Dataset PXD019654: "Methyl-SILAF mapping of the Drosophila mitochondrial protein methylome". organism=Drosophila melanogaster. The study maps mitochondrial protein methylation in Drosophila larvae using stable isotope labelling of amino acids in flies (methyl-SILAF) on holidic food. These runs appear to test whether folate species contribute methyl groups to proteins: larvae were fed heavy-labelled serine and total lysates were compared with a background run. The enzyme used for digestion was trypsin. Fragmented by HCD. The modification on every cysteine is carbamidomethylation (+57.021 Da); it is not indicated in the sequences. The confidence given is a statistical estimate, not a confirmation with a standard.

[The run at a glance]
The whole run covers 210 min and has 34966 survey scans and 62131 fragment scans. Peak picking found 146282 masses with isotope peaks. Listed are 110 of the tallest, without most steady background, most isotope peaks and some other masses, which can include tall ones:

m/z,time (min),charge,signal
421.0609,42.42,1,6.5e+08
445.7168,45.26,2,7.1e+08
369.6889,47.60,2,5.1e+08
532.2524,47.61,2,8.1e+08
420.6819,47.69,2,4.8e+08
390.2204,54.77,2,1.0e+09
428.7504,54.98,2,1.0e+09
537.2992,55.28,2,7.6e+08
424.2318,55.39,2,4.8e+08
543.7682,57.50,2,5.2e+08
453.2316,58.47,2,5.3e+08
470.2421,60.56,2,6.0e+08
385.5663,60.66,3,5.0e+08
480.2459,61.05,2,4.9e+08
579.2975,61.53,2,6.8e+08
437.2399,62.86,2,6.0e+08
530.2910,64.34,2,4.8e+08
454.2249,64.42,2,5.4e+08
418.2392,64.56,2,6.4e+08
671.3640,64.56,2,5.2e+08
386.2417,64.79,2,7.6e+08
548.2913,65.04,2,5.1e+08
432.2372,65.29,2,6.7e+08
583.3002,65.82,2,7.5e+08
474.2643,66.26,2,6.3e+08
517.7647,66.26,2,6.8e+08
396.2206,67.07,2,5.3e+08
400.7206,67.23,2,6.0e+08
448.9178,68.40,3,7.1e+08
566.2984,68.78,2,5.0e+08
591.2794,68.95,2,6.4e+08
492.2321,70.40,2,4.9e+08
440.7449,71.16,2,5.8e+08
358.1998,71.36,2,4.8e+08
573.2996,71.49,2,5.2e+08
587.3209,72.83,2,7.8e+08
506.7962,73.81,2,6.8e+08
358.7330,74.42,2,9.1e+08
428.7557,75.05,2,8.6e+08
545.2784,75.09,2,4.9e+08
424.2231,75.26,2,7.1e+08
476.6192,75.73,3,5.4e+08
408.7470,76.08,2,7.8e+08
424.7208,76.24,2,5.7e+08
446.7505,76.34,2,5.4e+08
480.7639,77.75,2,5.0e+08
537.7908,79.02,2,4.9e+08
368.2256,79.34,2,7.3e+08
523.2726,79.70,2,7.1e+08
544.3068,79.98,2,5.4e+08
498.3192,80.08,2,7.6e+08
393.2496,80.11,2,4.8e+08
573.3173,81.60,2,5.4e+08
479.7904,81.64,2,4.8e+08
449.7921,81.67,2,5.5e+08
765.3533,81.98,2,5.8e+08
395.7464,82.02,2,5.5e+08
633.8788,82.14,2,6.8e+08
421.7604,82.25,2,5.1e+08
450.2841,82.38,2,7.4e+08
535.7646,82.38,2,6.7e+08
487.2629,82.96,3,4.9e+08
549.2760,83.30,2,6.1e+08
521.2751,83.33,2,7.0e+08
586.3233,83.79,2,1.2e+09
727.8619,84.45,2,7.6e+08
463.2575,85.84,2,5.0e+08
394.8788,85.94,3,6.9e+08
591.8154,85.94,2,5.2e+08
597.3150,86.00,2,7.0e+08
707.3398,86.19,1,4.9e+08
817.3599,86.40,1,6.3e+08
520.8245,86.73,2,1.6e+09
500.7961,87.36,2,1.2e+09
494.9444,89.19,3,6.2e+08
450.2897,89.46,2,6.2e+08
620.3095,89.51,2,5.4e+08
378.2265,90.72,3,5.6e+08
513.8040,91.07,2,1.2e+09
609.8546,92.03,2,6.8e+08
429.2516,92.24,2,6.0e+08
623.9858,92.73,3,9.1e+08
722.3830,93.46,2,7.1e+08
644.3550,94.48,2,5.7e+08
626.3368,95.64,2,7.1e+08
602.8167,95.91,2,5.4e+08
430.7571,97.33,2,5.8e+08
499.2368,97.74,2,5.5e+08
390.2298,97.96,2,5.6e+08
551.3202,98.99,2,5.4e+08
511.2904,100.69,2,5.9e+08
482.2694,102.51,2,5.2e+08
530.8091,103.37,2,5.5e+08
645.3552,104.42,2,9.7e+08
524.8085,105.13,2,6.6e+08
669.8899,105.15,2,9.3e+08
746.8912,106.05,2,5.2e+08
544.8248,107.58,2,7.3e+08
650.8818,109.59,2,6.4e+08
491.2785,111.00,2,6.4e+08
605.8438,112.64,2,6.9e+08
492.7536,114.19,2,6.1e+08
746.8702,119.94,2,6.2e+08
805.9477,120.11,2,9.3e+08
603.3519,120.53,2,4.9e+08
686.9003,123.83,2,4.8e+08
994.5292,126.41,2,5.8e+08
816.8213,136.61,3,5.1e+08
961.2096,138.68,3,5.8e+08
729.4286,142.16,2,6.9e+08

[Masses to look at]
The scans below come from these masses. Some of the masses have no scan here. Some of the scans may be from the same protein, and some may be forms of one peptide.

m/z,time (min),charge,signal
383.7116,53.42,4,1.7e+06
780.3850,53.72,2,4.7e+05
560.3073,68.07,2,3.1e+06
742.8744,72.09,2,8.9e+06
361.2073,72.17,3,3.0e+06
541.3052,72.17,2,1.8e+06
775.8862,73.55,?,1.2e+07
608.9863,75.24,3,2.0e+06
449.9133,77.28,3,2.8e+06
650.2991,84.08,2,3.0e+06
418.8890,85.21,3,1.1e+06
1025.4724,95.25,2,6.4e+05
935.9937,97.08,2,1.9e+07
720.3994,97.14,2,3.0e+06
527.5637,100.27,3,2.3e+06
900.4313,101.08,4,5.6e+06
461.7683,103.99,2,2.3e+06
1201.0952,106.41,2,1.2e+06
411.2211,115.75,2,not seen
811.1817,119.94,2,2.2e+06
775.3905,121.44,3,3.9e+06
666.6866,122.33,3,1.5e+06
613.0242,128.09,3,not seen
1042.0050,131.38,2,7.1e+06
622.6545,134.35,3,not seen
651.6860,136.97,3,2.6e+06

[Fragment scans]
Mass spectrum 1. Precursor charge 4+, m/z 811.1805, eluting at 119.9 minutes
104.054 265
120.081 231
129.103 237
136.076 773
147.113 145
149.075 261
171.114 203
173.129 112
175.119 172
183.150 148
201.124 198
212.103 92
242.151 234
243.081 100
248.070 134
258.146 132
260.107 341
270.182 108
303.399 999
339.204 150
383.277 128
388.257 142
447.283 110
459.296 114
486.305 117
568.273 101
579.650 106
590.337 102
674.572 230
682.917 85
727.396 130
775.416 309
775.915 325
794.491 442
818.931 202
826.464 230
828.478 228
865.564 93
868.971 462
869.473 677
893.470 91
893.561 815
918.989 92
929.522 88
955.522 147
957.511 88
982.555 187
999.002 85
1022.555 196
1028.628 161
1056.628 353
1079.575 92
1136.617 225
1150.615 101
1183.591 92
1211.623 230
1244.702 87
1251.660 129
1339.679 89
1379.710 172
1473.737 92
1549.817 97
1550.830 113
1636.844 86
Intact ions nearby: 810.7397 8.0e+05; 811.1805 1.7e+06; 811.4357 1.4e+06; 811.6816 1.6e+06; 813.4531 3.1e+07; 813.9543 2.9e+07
Candidate sequences: {"LLRPGGSLVYSTCSLSPIQNDGVVHMALQK selected as M+1": 0.99}
Protein: NOL1/NOP2/Sun domain family member 4 (l(2)10685, Q9VPX3)
Assigned peaks:
Imm-M 104.054
y1-H2O 129.103
Imm-Y 136.076
y1 147.113
internal SL-CO 173.129
internal SL 201.124
internal PGG 212.103
internal IQ 242.151
internal CS 248.070
y2-NH3 258.146
internal PIQ 339.204
b3 383.277
y3 388.257
b9 2+ 447.283
y4 459.296
internal PIQND 568.273
y5 590.337
y6 727.396
y14 2+ 775.416
y14 2+ M+1 775.915
b8 794.491
y15 2+ 818.931
y7 826.464
a9 865.564
b9 893.561
y17 2+ 918.989
y9 982.555
y18 2+ 999.002
a10 1028.628
b10 1056.628
y10-H2O 1079.575
y11 1211.623
b12 1244.702
y12 1339.679
y14 1549.817
y14 M+1 1550.830
y15 1636.844

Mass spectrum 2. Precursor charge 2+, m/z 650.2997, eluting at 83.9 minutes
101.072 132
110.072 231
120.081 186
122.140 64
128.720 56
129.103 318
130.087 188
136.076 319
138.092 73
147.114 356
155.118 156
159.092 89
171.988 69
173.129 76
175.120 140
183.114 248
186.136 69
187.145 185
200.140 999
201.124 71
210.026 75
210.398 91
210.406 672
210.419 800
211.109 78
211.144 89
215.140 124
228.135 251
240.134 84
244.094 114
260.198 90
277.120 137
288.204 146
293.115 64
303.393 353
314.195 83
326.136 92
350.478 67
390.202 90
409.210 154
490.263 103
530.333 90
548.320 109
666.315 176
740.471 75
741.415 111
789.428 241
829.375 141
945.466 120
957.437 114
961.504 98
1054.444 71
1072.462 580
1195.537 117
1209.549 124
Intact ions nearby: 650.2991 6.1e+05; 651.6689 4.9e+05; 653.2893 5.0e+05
Candidate sequences: {"NLDQYEQFDK": 0.99}
Protein: NOL1/NOP2/Sun domain family member 4 (l(2)10685, Q9VPX3)
Assigned peaks:
Imm-Q 101.072
Imm-F 120.081
y1-H2O 129.103
y1-NH3 130.087
Imm-Y 136.076
y1 147.114
a2 200.140
b2-NH3 211.109
b2 228.135
b3-NH3 326.136
y3 409.210
y5 666.315
y6 829.375
y7 957.437
y8-H2O 1054.444
y8 1072.462

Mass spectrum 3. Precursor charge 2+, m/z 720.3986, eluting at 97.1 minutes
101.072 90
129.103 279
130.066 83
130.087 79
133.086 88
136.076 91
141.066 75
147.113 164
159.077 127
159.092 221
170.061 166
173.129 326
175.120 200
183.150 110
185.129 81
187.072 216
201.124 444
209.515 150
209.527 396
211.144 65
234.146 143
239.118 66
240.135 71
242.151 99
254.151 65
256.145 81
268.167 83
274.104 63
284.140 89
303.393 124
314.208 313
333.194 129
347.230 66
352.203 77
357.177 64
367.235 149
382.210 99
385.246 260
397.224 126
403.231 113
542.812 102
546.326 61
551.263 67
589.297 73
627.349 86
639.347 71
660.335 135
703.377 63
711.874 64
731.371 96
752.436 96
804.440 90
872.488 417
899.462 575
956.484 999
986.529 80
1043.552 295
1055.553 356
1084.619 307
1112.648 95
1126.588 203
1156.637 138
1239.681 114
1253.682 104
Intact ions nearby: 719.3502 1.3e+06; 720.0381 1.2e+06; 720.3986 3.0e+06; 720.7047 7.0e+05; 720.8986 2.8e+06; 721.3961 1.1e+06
Candidate sequences: {"TVLAVGPAAAADIDR": 0.99}
Protein: Probable peptidyl-tRNA hydrolase 2 (CG1307, O97067)
Assigned peaks:
internal AD-CO 159.077
a2 173.129
y1 175.120
internal LA 185.129
internal AD 187.072
b2 201.124
internal PAA 240.135
internal VGP 254.151
b3 314.208
b4-H2O 367.235
internal PAAAA 382.210
b4 385.246
y3 403.231
y5 589.297
y6 660.335
y7 731.371
y9 899.462
y10 956.484
y11 1055.553
y12 1126.588
y13 1239.681

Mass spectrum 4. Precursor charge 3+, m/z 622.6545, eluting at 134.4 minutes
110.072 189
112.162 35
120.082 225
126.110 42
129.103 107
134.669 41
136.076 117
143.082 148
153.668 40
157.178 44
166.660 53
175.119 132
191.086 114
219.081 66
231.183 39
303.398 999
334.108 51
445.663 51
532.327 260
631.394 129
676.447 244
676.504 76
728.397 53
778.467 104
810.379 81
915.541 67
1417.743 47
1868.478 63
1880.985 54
Candidate sequences: {"SMDFKDINHFVPFLR": 0.90}
Protein: Transcription termination factor, mitochondrial (mTTF, Q9V3F3)
Assigned peaks:
Imm-H 110.072
Imm-F 120.082
y1 175.119
a2 191.086
b2 219.081
b3 334.108
y4 532.327
y5 631.394
y6 778.467

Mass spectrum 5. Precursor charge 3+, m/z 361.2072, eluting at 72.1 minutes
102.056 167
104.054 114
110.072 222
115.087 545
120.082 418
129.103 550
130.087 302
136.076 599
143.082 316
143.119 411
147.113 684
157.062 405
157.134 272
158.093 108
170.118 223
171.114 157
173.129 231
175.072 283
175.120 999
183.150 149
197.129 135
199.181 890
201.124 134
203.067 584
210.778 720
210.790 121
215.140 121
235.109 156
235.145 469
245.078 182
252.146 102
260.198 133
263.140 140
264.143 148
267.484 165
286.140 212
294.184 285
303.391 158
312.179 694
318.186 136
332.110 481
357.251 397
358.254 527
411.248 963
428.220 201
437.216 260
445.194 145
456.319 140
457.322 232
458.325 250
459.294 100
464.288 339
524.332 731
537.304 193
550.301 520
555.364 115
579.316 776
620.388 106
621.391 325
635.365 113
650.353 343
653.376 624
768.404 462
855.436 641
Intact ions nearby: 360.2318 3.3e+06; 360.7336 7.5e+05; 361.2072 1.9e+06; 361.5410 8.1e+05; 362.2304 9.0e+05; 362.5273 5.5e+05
Candidate sequences: {"IISDELVHR": 0.99}
Protein: Transcription termination factor, mitochondrial (mTTF, Q9V3F3)
Assigned peaks:
Imm-E 102.056
Imm-H 110.072
y1-NH3 158.093
y1 175.120
a2 199.181
y2 312.179
y5-H2O 2+ 318.186
internal SDE 332.110
y3 411.248
y7 2+ 428.220
internal ISDE 445.194
y4 524.332
y5-H2O 635.365
y5 653.376
y6 768.404
y7 855.436

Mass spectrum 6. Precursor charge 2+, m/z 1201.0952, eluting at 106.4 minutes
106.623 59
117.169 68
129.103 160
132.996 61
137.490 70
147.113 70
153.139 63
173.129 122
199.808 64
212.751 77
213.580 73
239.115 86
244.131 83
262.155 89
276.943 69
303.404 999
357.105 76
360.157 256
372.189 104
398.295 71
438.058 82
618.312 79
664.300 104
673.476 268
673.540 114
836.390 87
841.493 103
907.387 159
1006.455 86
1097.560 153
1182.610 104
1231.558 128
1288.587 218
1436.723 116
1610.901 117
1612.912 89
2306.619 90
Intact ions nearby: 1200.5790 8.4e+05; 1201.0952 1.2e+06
Candidate sequences: unassigned

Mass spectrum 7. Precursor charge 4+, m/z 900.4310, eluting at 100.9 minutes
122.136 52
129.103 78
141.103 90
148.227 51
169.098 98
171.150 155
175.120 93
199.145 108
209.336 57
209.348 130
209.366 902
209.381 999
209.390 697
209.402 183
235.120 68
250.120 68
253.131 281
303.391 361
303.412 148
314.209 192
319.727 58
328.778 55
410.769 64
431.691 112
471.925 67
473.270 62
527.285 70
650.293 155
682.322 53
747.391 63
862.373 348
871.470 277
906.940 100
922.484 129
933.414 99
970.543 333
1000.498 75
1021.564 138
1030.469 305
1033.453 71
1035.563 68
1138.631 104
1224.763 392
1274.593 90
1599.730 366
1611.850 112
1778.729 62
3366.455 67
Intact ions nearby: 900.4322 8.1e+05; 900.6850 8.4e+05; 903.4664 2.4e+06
Candidate sequences: no peptide assigned

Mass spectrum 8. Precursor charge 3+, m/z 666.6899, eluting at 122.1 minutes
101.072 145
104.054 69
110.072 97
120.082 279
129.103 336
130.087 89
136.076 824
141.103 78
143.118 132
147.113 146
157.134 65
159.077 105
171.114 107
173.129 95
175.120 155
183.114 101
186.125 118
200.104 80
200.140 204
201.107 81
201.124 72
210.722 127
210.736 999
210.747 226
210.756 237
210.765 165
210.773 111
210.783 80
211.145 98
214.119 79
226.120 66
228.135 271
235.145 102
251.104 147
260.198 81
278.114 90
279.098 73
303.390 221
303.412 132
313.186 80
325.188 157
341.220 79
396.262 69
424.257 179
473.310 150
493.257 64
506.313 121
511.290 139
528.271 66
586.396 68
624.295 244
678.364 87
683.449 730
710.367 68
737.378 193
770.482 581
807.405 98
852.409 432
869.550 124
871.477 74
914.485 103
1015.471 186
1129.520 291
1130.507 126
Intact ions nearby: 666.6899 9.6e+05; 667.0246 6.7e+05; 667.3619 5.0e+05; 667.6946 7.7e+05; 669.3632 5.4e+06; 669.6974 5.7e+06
Candidate sequences: {"NLQHMIDYNVSPINVLK": 0.99}
Protein: Transcription termination factor, mitochondrial (mTTF, Q9V3F3)
Assigned peaks:
Imm-Q 101.072
Imm-M 104.054
Imm-H 110.072
y1-H2O 129.103
y1-NH3 130.087
Imm-Y 136.076
y1 147.113
internal NV-CO 186.125
a2 200.140
internal PI 211.145
internal NV 214.119
b2 228.135
internal DY-CO 251.104
y2 260.198
internal YN 278.114
internal DY 279.098
internal PIN 325.188
internal PINV 424.257
y4 473.310
b4 493.257
y5 586.396
b5 624.295
y6 683.449
b6 737.378
y7 770.482
b7 852.409
y8 869.550
b8 1015.471
b9 1129.520

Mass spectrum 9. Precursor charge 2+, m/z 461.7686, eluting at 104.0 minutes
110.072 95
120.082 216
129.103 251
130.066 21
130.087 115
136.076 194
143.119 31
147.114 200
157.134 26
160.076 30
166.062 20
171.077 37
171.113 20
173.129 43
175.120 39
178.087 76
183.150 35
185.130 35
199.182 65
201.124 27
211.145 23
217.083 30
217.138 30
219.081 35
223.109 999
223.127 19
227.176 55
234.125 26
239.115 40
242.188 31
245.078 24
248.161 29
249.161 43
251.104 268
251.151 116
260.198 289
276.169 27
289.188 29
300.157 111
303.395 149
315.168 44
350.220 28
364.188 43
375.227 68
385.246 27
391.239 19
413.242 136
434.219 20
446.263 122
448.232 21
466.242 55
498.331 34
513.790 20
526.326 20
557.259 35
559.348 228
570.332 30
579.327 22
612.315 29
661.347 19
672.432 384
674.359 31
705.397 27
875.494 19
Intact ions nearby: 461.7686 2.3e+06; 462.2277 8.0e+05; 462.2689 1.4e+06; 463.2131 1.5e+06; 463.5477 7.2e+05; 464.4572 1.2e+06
Candidate sequences: {"SYLIDLAK": 0.60, "another sequence or form": 0.40}
Protein: RAW (raw, Q9NJ08), if the peptide is right
Assigned peaks:
y1-H2O 129.103
y1-NH3 130.087
Imm-Y 136.076
y1 147.114
internal LA-CO 157.134
internal LA 185.130
internal LI-CO 199.182
y2-NH3 201.124
a2 223.109
internal LI 227.176
b2 251.104
internal DLA 300.157
b3 364.188
internal IDLA 413.242
y4 446.263
y5 559.348
y6 672.432

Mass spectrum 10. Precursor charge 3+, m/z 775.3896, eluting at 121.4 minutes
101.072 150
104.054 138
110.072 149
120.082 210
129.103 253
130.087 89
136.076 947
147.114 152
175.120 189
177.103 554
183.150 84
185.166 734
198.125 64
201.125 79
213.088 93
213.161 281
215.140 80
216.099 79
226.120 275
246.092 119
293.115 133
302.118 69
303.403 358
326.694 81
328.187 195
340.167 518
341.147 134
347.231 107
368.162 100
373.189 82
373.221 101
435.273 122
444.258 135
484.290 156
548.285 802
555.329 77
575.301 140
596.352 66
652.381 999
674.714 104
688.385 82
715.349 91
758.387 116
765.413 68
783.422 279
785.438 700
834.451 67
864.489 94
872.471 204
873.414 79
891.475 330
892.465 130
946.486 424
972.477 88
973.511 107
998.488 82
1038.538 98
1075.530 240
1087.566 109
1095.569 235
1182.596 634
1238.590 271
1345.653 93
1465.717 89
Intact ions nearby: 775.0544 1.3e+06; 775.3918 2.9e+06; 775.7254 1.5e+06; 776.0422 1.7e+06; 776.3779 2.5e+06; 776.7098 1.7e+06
Candidate sequences: {"LVDPQFGTGGLYEYMPAHSIK selected as M+1": 0.99}
Protein: NOL1/NOP2/Sun domain family member 4 (l(2)10685, Q9VPX3)
Assigned peaks:
Imm-Q 101.072
Imm-M 104.054
Imm-H 110.072
Imm-F 120.082
y1-H2O 129.103
y1-NH3 130.087
Imm-Y 136.076
y1 147.114
a2 185.166
internal PQ-CO 198.125
internal SI 201.125
internal DP 213.088
b2 213.161
internal GTG 216.099
internal PQ 226.120
internal YE 293.115
y6 2+ 326.694
b3 328.187
internal DPQ 341.147
y3 347.231
internal PQF 373.189
y4 484.290
y5 555.329
y6 652.381
y7-H2O 765.413
y7 783.422
y8 946.486
b10 972.477
y18 2+ 998.488
y9 1075.530
y10 1238.590
y13 1465.717

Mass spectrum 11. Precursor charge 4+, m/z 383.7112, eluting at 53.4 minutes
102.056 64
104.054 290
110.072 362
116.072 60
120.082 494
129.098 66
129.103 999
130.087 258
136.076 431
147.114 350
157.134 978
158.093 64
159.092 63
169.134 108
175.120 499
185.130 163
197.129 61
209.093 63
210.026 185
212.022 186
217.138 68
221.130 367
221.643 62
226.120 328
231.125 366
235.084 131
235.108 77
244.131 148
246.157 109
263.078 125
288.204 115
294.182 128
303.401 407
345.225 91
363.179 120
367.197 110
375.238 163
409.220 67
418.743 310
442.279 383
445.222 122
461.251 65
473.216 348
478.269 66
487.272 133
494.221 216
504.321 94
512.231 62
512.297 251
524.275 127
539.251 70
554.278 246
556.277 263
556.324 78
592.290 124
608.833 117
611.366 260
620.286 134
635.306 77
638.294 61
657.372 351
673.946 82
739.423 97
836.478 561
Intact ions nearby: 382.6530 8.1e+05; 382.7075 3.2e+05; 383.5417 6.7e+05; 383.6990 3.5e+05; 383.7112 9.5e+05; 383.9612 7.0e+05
Candidate sequences: {"AIMDKHPQVHTVR": 0.99}
Protein: Transcription termination factor, mitochondrial (mTTF, Q9V3F3)
Assigned peaks:
Imm-M 104.054
Imm-H 110.072
a2 157.134
y1-NH3 158.093
y1 175.120
b2 185.130
internal HPQ 363.179
y3 375.238
y7 2+ 418.743
y8-H2O 2+ 478.269
y8 2+ 487.272
internal MDKH 512.231
y4 512.297
y10 2+ 608.833
y5 611.366
y6 739.423
y7 836.478

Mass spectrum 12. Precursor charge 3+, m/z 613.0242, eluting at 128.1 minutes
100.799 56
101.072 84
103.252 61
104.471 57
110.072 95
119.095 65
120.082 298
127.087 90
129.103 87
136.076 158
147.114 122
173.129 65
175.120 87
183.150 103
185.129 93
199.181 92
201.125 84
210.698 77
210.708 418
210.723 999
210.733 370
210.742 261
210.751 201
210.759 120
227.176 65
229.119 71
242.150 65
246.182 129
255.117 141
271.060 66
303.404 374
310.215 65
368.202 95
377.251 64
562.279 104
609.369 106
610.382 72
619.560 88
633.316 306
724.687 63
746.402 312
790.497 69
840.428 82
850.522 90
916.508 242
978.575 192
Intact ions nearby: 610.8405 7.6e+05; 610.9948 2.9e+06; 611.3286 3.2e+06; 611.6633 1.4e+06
Candidate sequences: {"LRIPELQAGILANCLR": 0.99}
Protein: NOL1/NOP2/Sun domain family member 4 (l(2)10685, Q9VPX3)
Assigned peaks:
Imm-Q 101.072
b2-NH3 2+ 127.087
y1 175.120
internal AGI 242.150
y4 562.279
b5 609.369
y5 633.316
y6 746.402
b7 850.522
y8 916.508
b9 978.575

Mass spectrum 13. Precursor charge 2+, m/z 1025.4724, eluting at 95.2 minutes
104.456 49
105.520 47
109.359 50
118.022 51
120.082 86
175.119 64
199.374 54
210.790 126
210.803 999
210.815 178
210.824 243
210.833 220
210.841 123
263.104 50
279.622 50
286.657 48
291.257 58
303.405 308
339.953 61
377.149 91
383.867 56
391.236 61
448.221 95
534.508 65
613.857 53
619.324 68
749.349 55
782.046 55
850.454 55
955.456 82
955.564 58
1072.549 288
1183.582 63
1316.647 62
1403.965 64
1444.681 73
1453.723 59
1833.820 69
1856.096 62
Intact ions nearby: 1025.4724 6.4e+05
Candidate sequences: {"FDNVEEDQPEQVNNPFK selected as M+1": 0.90}
Protein: NOL1/NOP2/Sun domain family member 4 (l(2)10685, Q9VPX3)
Assigned peaks:
Imm-F 120.082
b2 263.104
b3 377.149
y3 391.236
y5 619.324
y9 1072.549
y10-NH3 1183.582
y12 1444.681

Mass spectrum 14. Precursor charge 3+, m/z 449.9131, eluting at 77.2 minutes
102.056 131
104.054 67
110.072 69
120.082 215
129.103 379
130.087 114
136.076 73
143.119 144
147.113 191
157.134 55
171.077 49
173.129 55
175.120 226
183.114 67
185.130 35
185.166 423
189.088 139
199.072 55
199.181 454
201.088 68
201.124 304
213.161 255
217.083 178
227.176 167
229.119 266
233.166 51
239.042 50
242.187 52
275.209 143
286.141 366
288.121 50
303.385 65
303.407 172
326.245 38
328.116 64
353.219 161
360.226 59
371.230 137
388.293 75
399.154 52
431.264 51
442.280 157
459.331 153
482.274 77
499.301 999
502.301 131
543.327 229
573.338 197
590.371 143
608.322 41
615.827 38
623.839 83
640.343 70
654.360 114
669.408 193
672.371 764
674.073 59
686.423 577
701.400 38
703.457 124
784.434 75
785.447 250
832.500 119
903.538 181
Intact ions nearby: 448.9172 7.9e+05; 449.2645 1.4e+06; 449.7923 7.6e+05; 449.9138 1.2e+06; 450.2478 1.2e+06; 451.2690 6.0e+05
Candidate sequences: {"VESEAELMAIKK": 0.99}
Protein: Probable peptidyl-tRNA hydrolase 2 (CG1307, O97067)
Assigned peaks:
Imm-E 102.056
Imm-M 104.054
y1-H2O 129.103
y1-NH3 130.087
y1 147.113
a2 201.124
b2 229.119
y2 275.209
internal SEA 288.121
y3 388.293
y4 459.331
y5 590.371
y11-H2O 2+ 615.827
y6 703.457
y7 832.500
y8 903.538
Likely co-fragmented peptide: IVLAAAGGVK, charge 2, m/z 449.79; its peaks: b2 213.161, b3 326.245, y4 360.226, y5 431.264, y6 502.301, y7 573.338, y8 686.423

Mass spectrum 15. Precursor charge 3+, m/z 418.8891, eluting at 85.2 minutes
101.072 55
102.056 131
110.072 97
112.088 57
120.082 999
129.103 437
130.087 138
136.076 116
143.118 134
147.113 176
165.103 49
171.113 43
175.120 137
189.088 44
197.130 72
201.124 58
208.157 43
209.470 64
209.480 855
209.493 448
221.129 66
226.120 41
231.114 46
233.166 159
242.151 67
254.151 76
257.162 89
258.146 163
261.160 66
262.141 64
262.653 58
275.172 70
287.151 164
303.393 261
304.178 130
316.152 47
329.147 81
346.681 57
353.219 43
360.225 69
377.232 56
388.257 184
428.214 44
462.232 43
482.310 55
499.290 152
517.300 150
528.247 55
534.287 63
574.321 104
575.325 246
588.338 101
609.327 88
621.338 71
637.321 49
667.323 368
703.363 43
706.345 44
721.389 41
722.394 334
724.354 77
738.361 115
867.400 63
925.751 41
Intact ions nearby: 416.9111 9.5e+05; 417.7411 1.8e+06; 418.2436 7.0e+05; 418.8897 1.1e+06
Candidate sequences: {"FRFTDAELQK": 0.99}
Protein: Transcription termination factor, mitochondrial (mTTF, Q9V3F3)
Assigned peaks:
Imm-Q 101.072
Imm-E 102.056
Imm-R-NH3 112.088
Imm-F 120.082
y1-H2O 129.103
y1-NH3 130.087
y1 147.113
y2-H2O 257.162
y2-NH3 258.146
y2 275.172
b2-NH3 287.151
b2 304.178
y3 388.257
y4-H2O 499.290
y4 517.300
b4-H2O 534.287
y5 588.338
b5 667.323
y6 703.363
b6 738.361
b7 867.400

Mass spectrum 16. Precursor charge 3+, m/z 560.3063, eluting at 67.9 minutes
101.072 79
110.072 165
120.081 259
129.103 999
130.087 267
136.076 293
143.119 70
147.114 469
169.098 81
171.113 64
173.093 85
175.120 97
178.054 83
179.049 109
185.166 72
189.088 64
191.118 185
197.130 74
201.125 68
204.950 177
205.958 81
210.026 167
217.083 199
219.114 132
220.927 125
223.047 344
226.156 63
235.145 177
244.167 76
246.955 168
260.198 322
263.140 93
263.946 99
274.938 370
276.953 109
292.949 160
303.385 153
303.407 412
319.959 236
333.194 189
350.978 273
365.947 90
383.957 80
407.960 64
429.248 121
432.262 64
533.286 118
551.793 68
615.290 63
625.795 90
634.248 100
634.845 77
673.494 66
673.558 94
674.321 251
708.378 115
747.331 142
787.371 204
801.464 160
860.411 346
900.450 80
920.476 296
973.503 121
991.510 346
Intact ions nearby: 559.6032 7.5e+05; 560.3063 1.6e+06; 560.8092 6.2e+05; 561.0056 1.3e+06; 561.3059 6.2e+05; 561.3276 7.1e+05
Candidate sequences: not identified

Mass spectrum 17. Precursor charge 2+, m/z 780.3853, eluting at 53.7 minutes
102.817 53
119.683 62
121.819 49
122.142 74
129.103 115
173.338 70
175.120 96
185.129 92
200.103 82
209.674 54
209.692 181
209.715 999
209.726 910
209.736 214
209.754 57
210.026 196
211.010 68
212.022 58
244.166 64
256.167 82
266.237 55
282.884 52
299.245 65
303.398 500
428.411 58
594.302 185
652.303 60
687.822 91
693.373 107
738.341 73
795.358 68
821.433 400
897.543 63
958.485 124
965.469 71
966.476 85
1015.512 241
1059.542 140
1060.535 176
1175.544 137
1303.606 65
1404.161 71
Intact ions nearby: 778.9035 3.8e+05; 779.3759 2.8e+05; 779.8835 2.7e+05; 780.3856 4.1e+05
Candidate sequences: {"IAAQCGHGAVGAYQR selected as M+1": 0.99}
Protein: Probable peptidyl-tRNA hydrolase 2 (CG1307, O97067)
Assigned peaks:
y1 175.120
b2 185.129
b3 256.167
y5 594.302
y12 2+ 652.303
y13 2+ 687.822
y6 693.373
b7 738.341
b8 795.358
y8 821.433
y9 958.485
b10 965.469
b10 M+1 966.476
y10 1015.512
y11 1175.544
y12 1303.606

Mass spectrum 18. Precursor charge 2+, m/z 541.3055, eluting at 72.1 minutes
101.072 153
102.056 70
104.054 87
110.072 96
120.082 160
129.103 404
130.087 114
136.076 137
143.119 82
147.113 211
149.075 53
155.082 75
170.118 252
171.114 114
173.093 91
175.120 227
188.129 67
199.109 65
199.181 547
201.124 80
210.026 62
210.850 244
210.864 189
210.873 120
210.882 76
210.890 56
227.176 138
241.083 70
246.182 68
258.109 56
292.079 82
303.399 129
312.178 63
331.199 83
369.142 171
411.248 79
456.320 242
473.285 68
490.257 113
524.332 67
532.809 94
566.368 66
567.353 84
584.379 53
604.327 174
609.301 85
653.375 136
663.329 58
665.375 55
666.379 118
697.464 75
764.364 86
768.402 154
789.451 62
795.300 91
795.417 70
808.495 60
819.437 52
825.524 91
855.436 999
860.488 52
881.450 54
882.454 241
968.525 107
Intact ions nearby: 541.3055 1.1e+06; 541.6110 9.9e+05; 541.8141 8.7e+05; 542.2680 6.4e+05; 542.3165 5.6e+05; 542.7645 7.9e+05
The same neutral mass as scan 5, at another charge and at about the same time. Shared peaks include that scan's y1, y2, y3, y4, y5, y6 and y7.
Candidate sequences: {"IISDELVHR": 0.99}
Protein: Transcription termination factor, mitochondrial (mTTF, Q9V3F3)
Assigned peaks:
Imm-E 102.056
Imm-H 110.072
y1 175.120
a2 199.181
b2 227.176
y2 312.178
y3 411.248
y4 524.332
y5 653.375
y6 768.402
y7 855.436
y8 968.525

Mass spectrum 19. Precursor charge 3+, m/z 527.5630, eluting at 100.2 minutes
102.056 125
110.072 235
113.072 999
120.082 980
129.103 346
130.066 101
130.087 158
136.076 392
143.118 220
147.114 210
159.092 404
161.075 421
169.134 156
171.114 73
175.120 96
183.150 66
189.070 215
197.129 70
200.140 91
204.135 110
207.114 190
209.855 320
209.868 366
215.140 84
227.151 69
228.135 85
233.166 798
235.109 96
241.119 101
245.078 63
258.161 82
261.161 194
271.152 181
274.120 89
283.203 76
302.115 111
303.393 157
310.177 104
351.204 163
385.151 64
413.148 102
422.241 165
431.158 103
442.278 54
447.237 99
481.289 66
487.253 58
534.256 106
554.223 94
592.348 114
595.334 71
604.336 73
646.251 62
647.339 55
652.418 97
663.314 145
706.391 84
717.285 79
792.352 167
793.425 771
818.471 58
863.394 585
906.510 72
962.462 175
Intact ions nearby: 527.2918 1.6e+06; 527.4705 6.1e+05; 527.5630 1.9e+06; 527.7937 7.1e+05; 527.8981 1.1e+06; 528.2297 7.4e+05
Candidate sequences: {"GMEDWVAESEHYK": 0.99}
Protein: NOL1/NOP2/Sun domain family member 4 (l(2)10685, Q9VPX3)
Assigned peaks:
Imm-E 102.056
Imm-H 110.072
y1-H2O 129.103
y1-NH3 130.087
Imm-Y 136.076
y1 147.114
Imm-W 159.092
a2 161.075
b2 189.070
y2 310.177
internal EDW-H2O 413.148
internal EDW 431.158
y3 447.237
y5 663.314
y6 792.352
y7 863.394
y8 962.462

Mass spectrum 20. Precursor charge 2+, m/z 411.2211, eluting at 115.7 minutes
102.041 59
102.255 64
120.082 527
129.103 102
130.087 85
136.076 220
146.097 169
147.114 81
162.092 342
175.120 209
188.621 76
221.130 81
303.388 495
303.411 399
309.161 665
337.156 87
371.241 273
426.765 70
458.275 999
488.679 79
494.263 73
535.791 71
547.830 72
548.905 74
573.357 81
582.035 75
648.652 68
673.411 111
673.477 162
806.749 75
Candidate sequences: no confident match

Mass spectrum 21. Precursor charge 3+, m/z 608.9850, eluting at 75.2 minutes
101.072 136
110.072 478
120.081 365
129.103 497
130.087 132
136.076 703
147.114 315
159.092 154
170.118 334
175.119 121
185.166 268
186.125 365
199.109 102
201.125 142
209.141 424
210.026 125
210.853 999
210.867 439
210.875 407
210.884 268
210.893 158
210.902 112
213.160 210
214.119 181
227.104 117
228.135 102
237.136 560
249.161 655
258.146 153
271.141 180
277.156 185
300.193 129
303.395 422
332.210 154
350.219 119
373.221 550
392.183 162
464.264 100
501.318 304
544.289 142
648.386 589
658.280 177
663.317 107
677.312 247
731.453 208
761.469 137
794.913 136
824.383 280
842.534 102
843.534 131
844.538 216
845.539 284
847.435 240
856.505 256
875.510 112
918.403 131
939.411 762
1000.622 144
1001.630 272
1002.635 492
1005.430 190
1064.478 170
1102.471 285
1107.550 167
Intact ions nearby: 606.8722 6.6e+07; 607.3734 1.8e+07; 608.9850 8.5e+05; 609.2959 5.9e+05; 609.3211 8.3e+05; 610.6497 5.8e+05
Candidate sequences: {"HVLNEQDNNIFKPTR": 0.99}
Protein: NOL1/NOP2/Sun domain family member 4 (l(2)10685, Q9VPX3)
Assigned peaks:
Imm-Q 101.072
Imm-H 110.072
Imm-F 120.081
y1 175.119
a2 209.141
b2 237.136
b3-H2O 332.210
b3 350.219
y3 373.221
b4 464.264
y4 501.318
y9-NH3 2+ 544.289
y5 648.386
y6 761.469
y13 2+ 794.913
y7 875.510
b9 1064.478

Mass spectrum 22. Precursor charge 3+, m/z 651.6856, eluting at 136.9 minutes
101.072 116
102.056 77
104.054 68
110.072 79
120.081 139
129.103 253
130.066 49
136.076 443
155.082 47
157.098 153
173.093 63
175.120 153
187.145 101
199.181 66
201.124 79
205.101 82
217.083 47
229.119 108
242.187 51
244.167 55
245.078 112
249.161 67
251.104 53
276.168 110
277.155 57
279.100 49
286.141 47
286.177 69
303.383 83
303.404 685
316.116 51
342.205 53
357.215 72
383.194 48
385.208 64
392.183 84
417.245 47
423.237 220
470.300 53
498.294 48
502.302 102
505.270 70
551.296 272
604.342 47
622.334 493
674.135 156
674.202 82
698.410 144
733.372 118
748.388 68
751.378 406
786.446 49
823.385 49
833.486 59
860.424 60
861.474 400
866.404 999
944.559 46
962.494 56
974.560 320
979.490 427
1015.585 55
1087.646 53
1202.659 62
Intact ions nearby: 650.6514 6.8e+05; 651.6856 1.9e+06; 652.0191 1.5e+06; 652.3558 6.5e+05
Candidate sequences: {"IKEVLDYLLDEAQFTR": 0.99}
Protein: Transcription termination factor, mitochondrial (mTTF, Q9V3F3)
Assigned peaks:
Imm-Q 101.072
Imm-E 102.056
Imm-F 120.081
Imm-Y 136.076
y1 175.120
internal EV-CO 201.124
internal DE-CO 217.083
internal EV 229.119
b2 242.187
internal DE 245.078
internal YL-CO 249.161
internal DY-CO 251.104
y2 276.168
internal YL 277.155
internal DY 279.100
internal DEA 316.116
internal EVL 342.205
internal KEV 357.215
internal LDY 392.183
y3 423.237
b4 470.300
internal LDYL 505.270
y4 551.296
y5 622.334
b6 698.410
y6-H2O 733.372
y6 751.378
a7 833.486
b7 861.474
y7 866.404
b8 974.560
y8 979.490
b9 1087.646

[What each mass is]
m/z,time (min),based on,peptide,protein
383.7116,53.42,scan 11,AIMDKHPQVHTVR,mTTF
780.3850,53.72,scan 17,IAAQCGHGAVGAYQR selected as M+1,CG1307
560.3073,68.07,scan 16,no label,-
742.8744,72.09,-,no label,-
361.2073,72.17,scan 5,IISDELVHR,mTTF
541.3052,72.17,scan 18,IISDELVHR,mTTF
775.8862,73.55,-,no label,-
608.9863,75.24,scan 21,HVLNEQDNNIFKPTR,NOL1/NOP2/Sun domain family member 4 (Q9VPX3)
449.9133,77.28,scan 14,VESEAELMAIKK,CG1307
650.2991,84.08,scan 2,NLDQYEQFDK,NOL1/NOP2/Sun domain family member 4 (Q9VPX3)
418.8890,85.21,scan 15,FRFTDAELQK,mTTF
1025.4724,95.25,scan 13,FDNVEEDQPEQVNNPFK selected as M+1,NOL1/NOP2/Sun domain family member 4 (Q9VPX3)
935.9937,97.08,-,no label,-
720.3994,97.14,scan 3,TVLAVGPAAAADIDR,CG1307
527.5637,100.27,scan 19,GMEDWVAESEHYK,NOL1/NOP2/Sun domain family member 4 (Q9VPX3)
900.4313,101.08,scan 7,no label,-
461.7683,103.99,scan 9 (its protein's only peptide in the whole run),SYLIDLAK (uncertain),"raw, if the peptide is right (rests on one peptide)"
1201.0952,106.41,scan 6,no label,-
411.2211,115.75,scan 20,no label,-
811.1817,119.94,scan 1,LLRPGGSLVYSTCSLSPIQNDGVVHMALQK selected as M+1,NOL1/NOP2/Sun domain family member 4 (Q9VPX3)
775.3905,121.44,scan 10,LVDPQFGTGGLYEYMPAHSIK selected as M+1,NOL1/NOP2/Sun domain family member 4 (Q9VPX3)
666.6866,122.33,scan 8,NLQHMIDYNVSPINVLK,mTTF
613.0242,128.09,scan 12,LRIPELQAGILANCLR,NOL1/NOP2/Sun domain family member 4 (Q9VPX3)
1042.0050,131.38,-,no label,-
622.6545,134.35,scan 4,SMDFKDINHFVPFLR,mTTF
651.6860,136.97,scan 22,IKEVLDYLLDEAQFTR,mTTF

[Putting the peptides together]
- Scans 1, 2, 10, 12, 13, 19 and 21: 7 peptides of NOL1/NOP2/Sun domain family member 4 (l(2)10685, Q9VPX3). These scans cover residues 155-171, 189-222, 359-368, 380-394 and 399-444 of its 503 residues.
- Scans 3, 14 and 17: 3 peptides of Probable peptidyl-tRNA hydrolase 2 (CG1307, O97067). These scans cover residues 89-103, 127-138 and 164-178 of its 186 residues.
- Scans 4, 5, 8, 11, 15, 18 and 22: 6 peptides of Transcription termination factor, mitochondrial (mTTF, Q9V3F3). These scans cover residues 83-101, 148-162, 223-239, 315-327 and 331-346 of its 410 residues.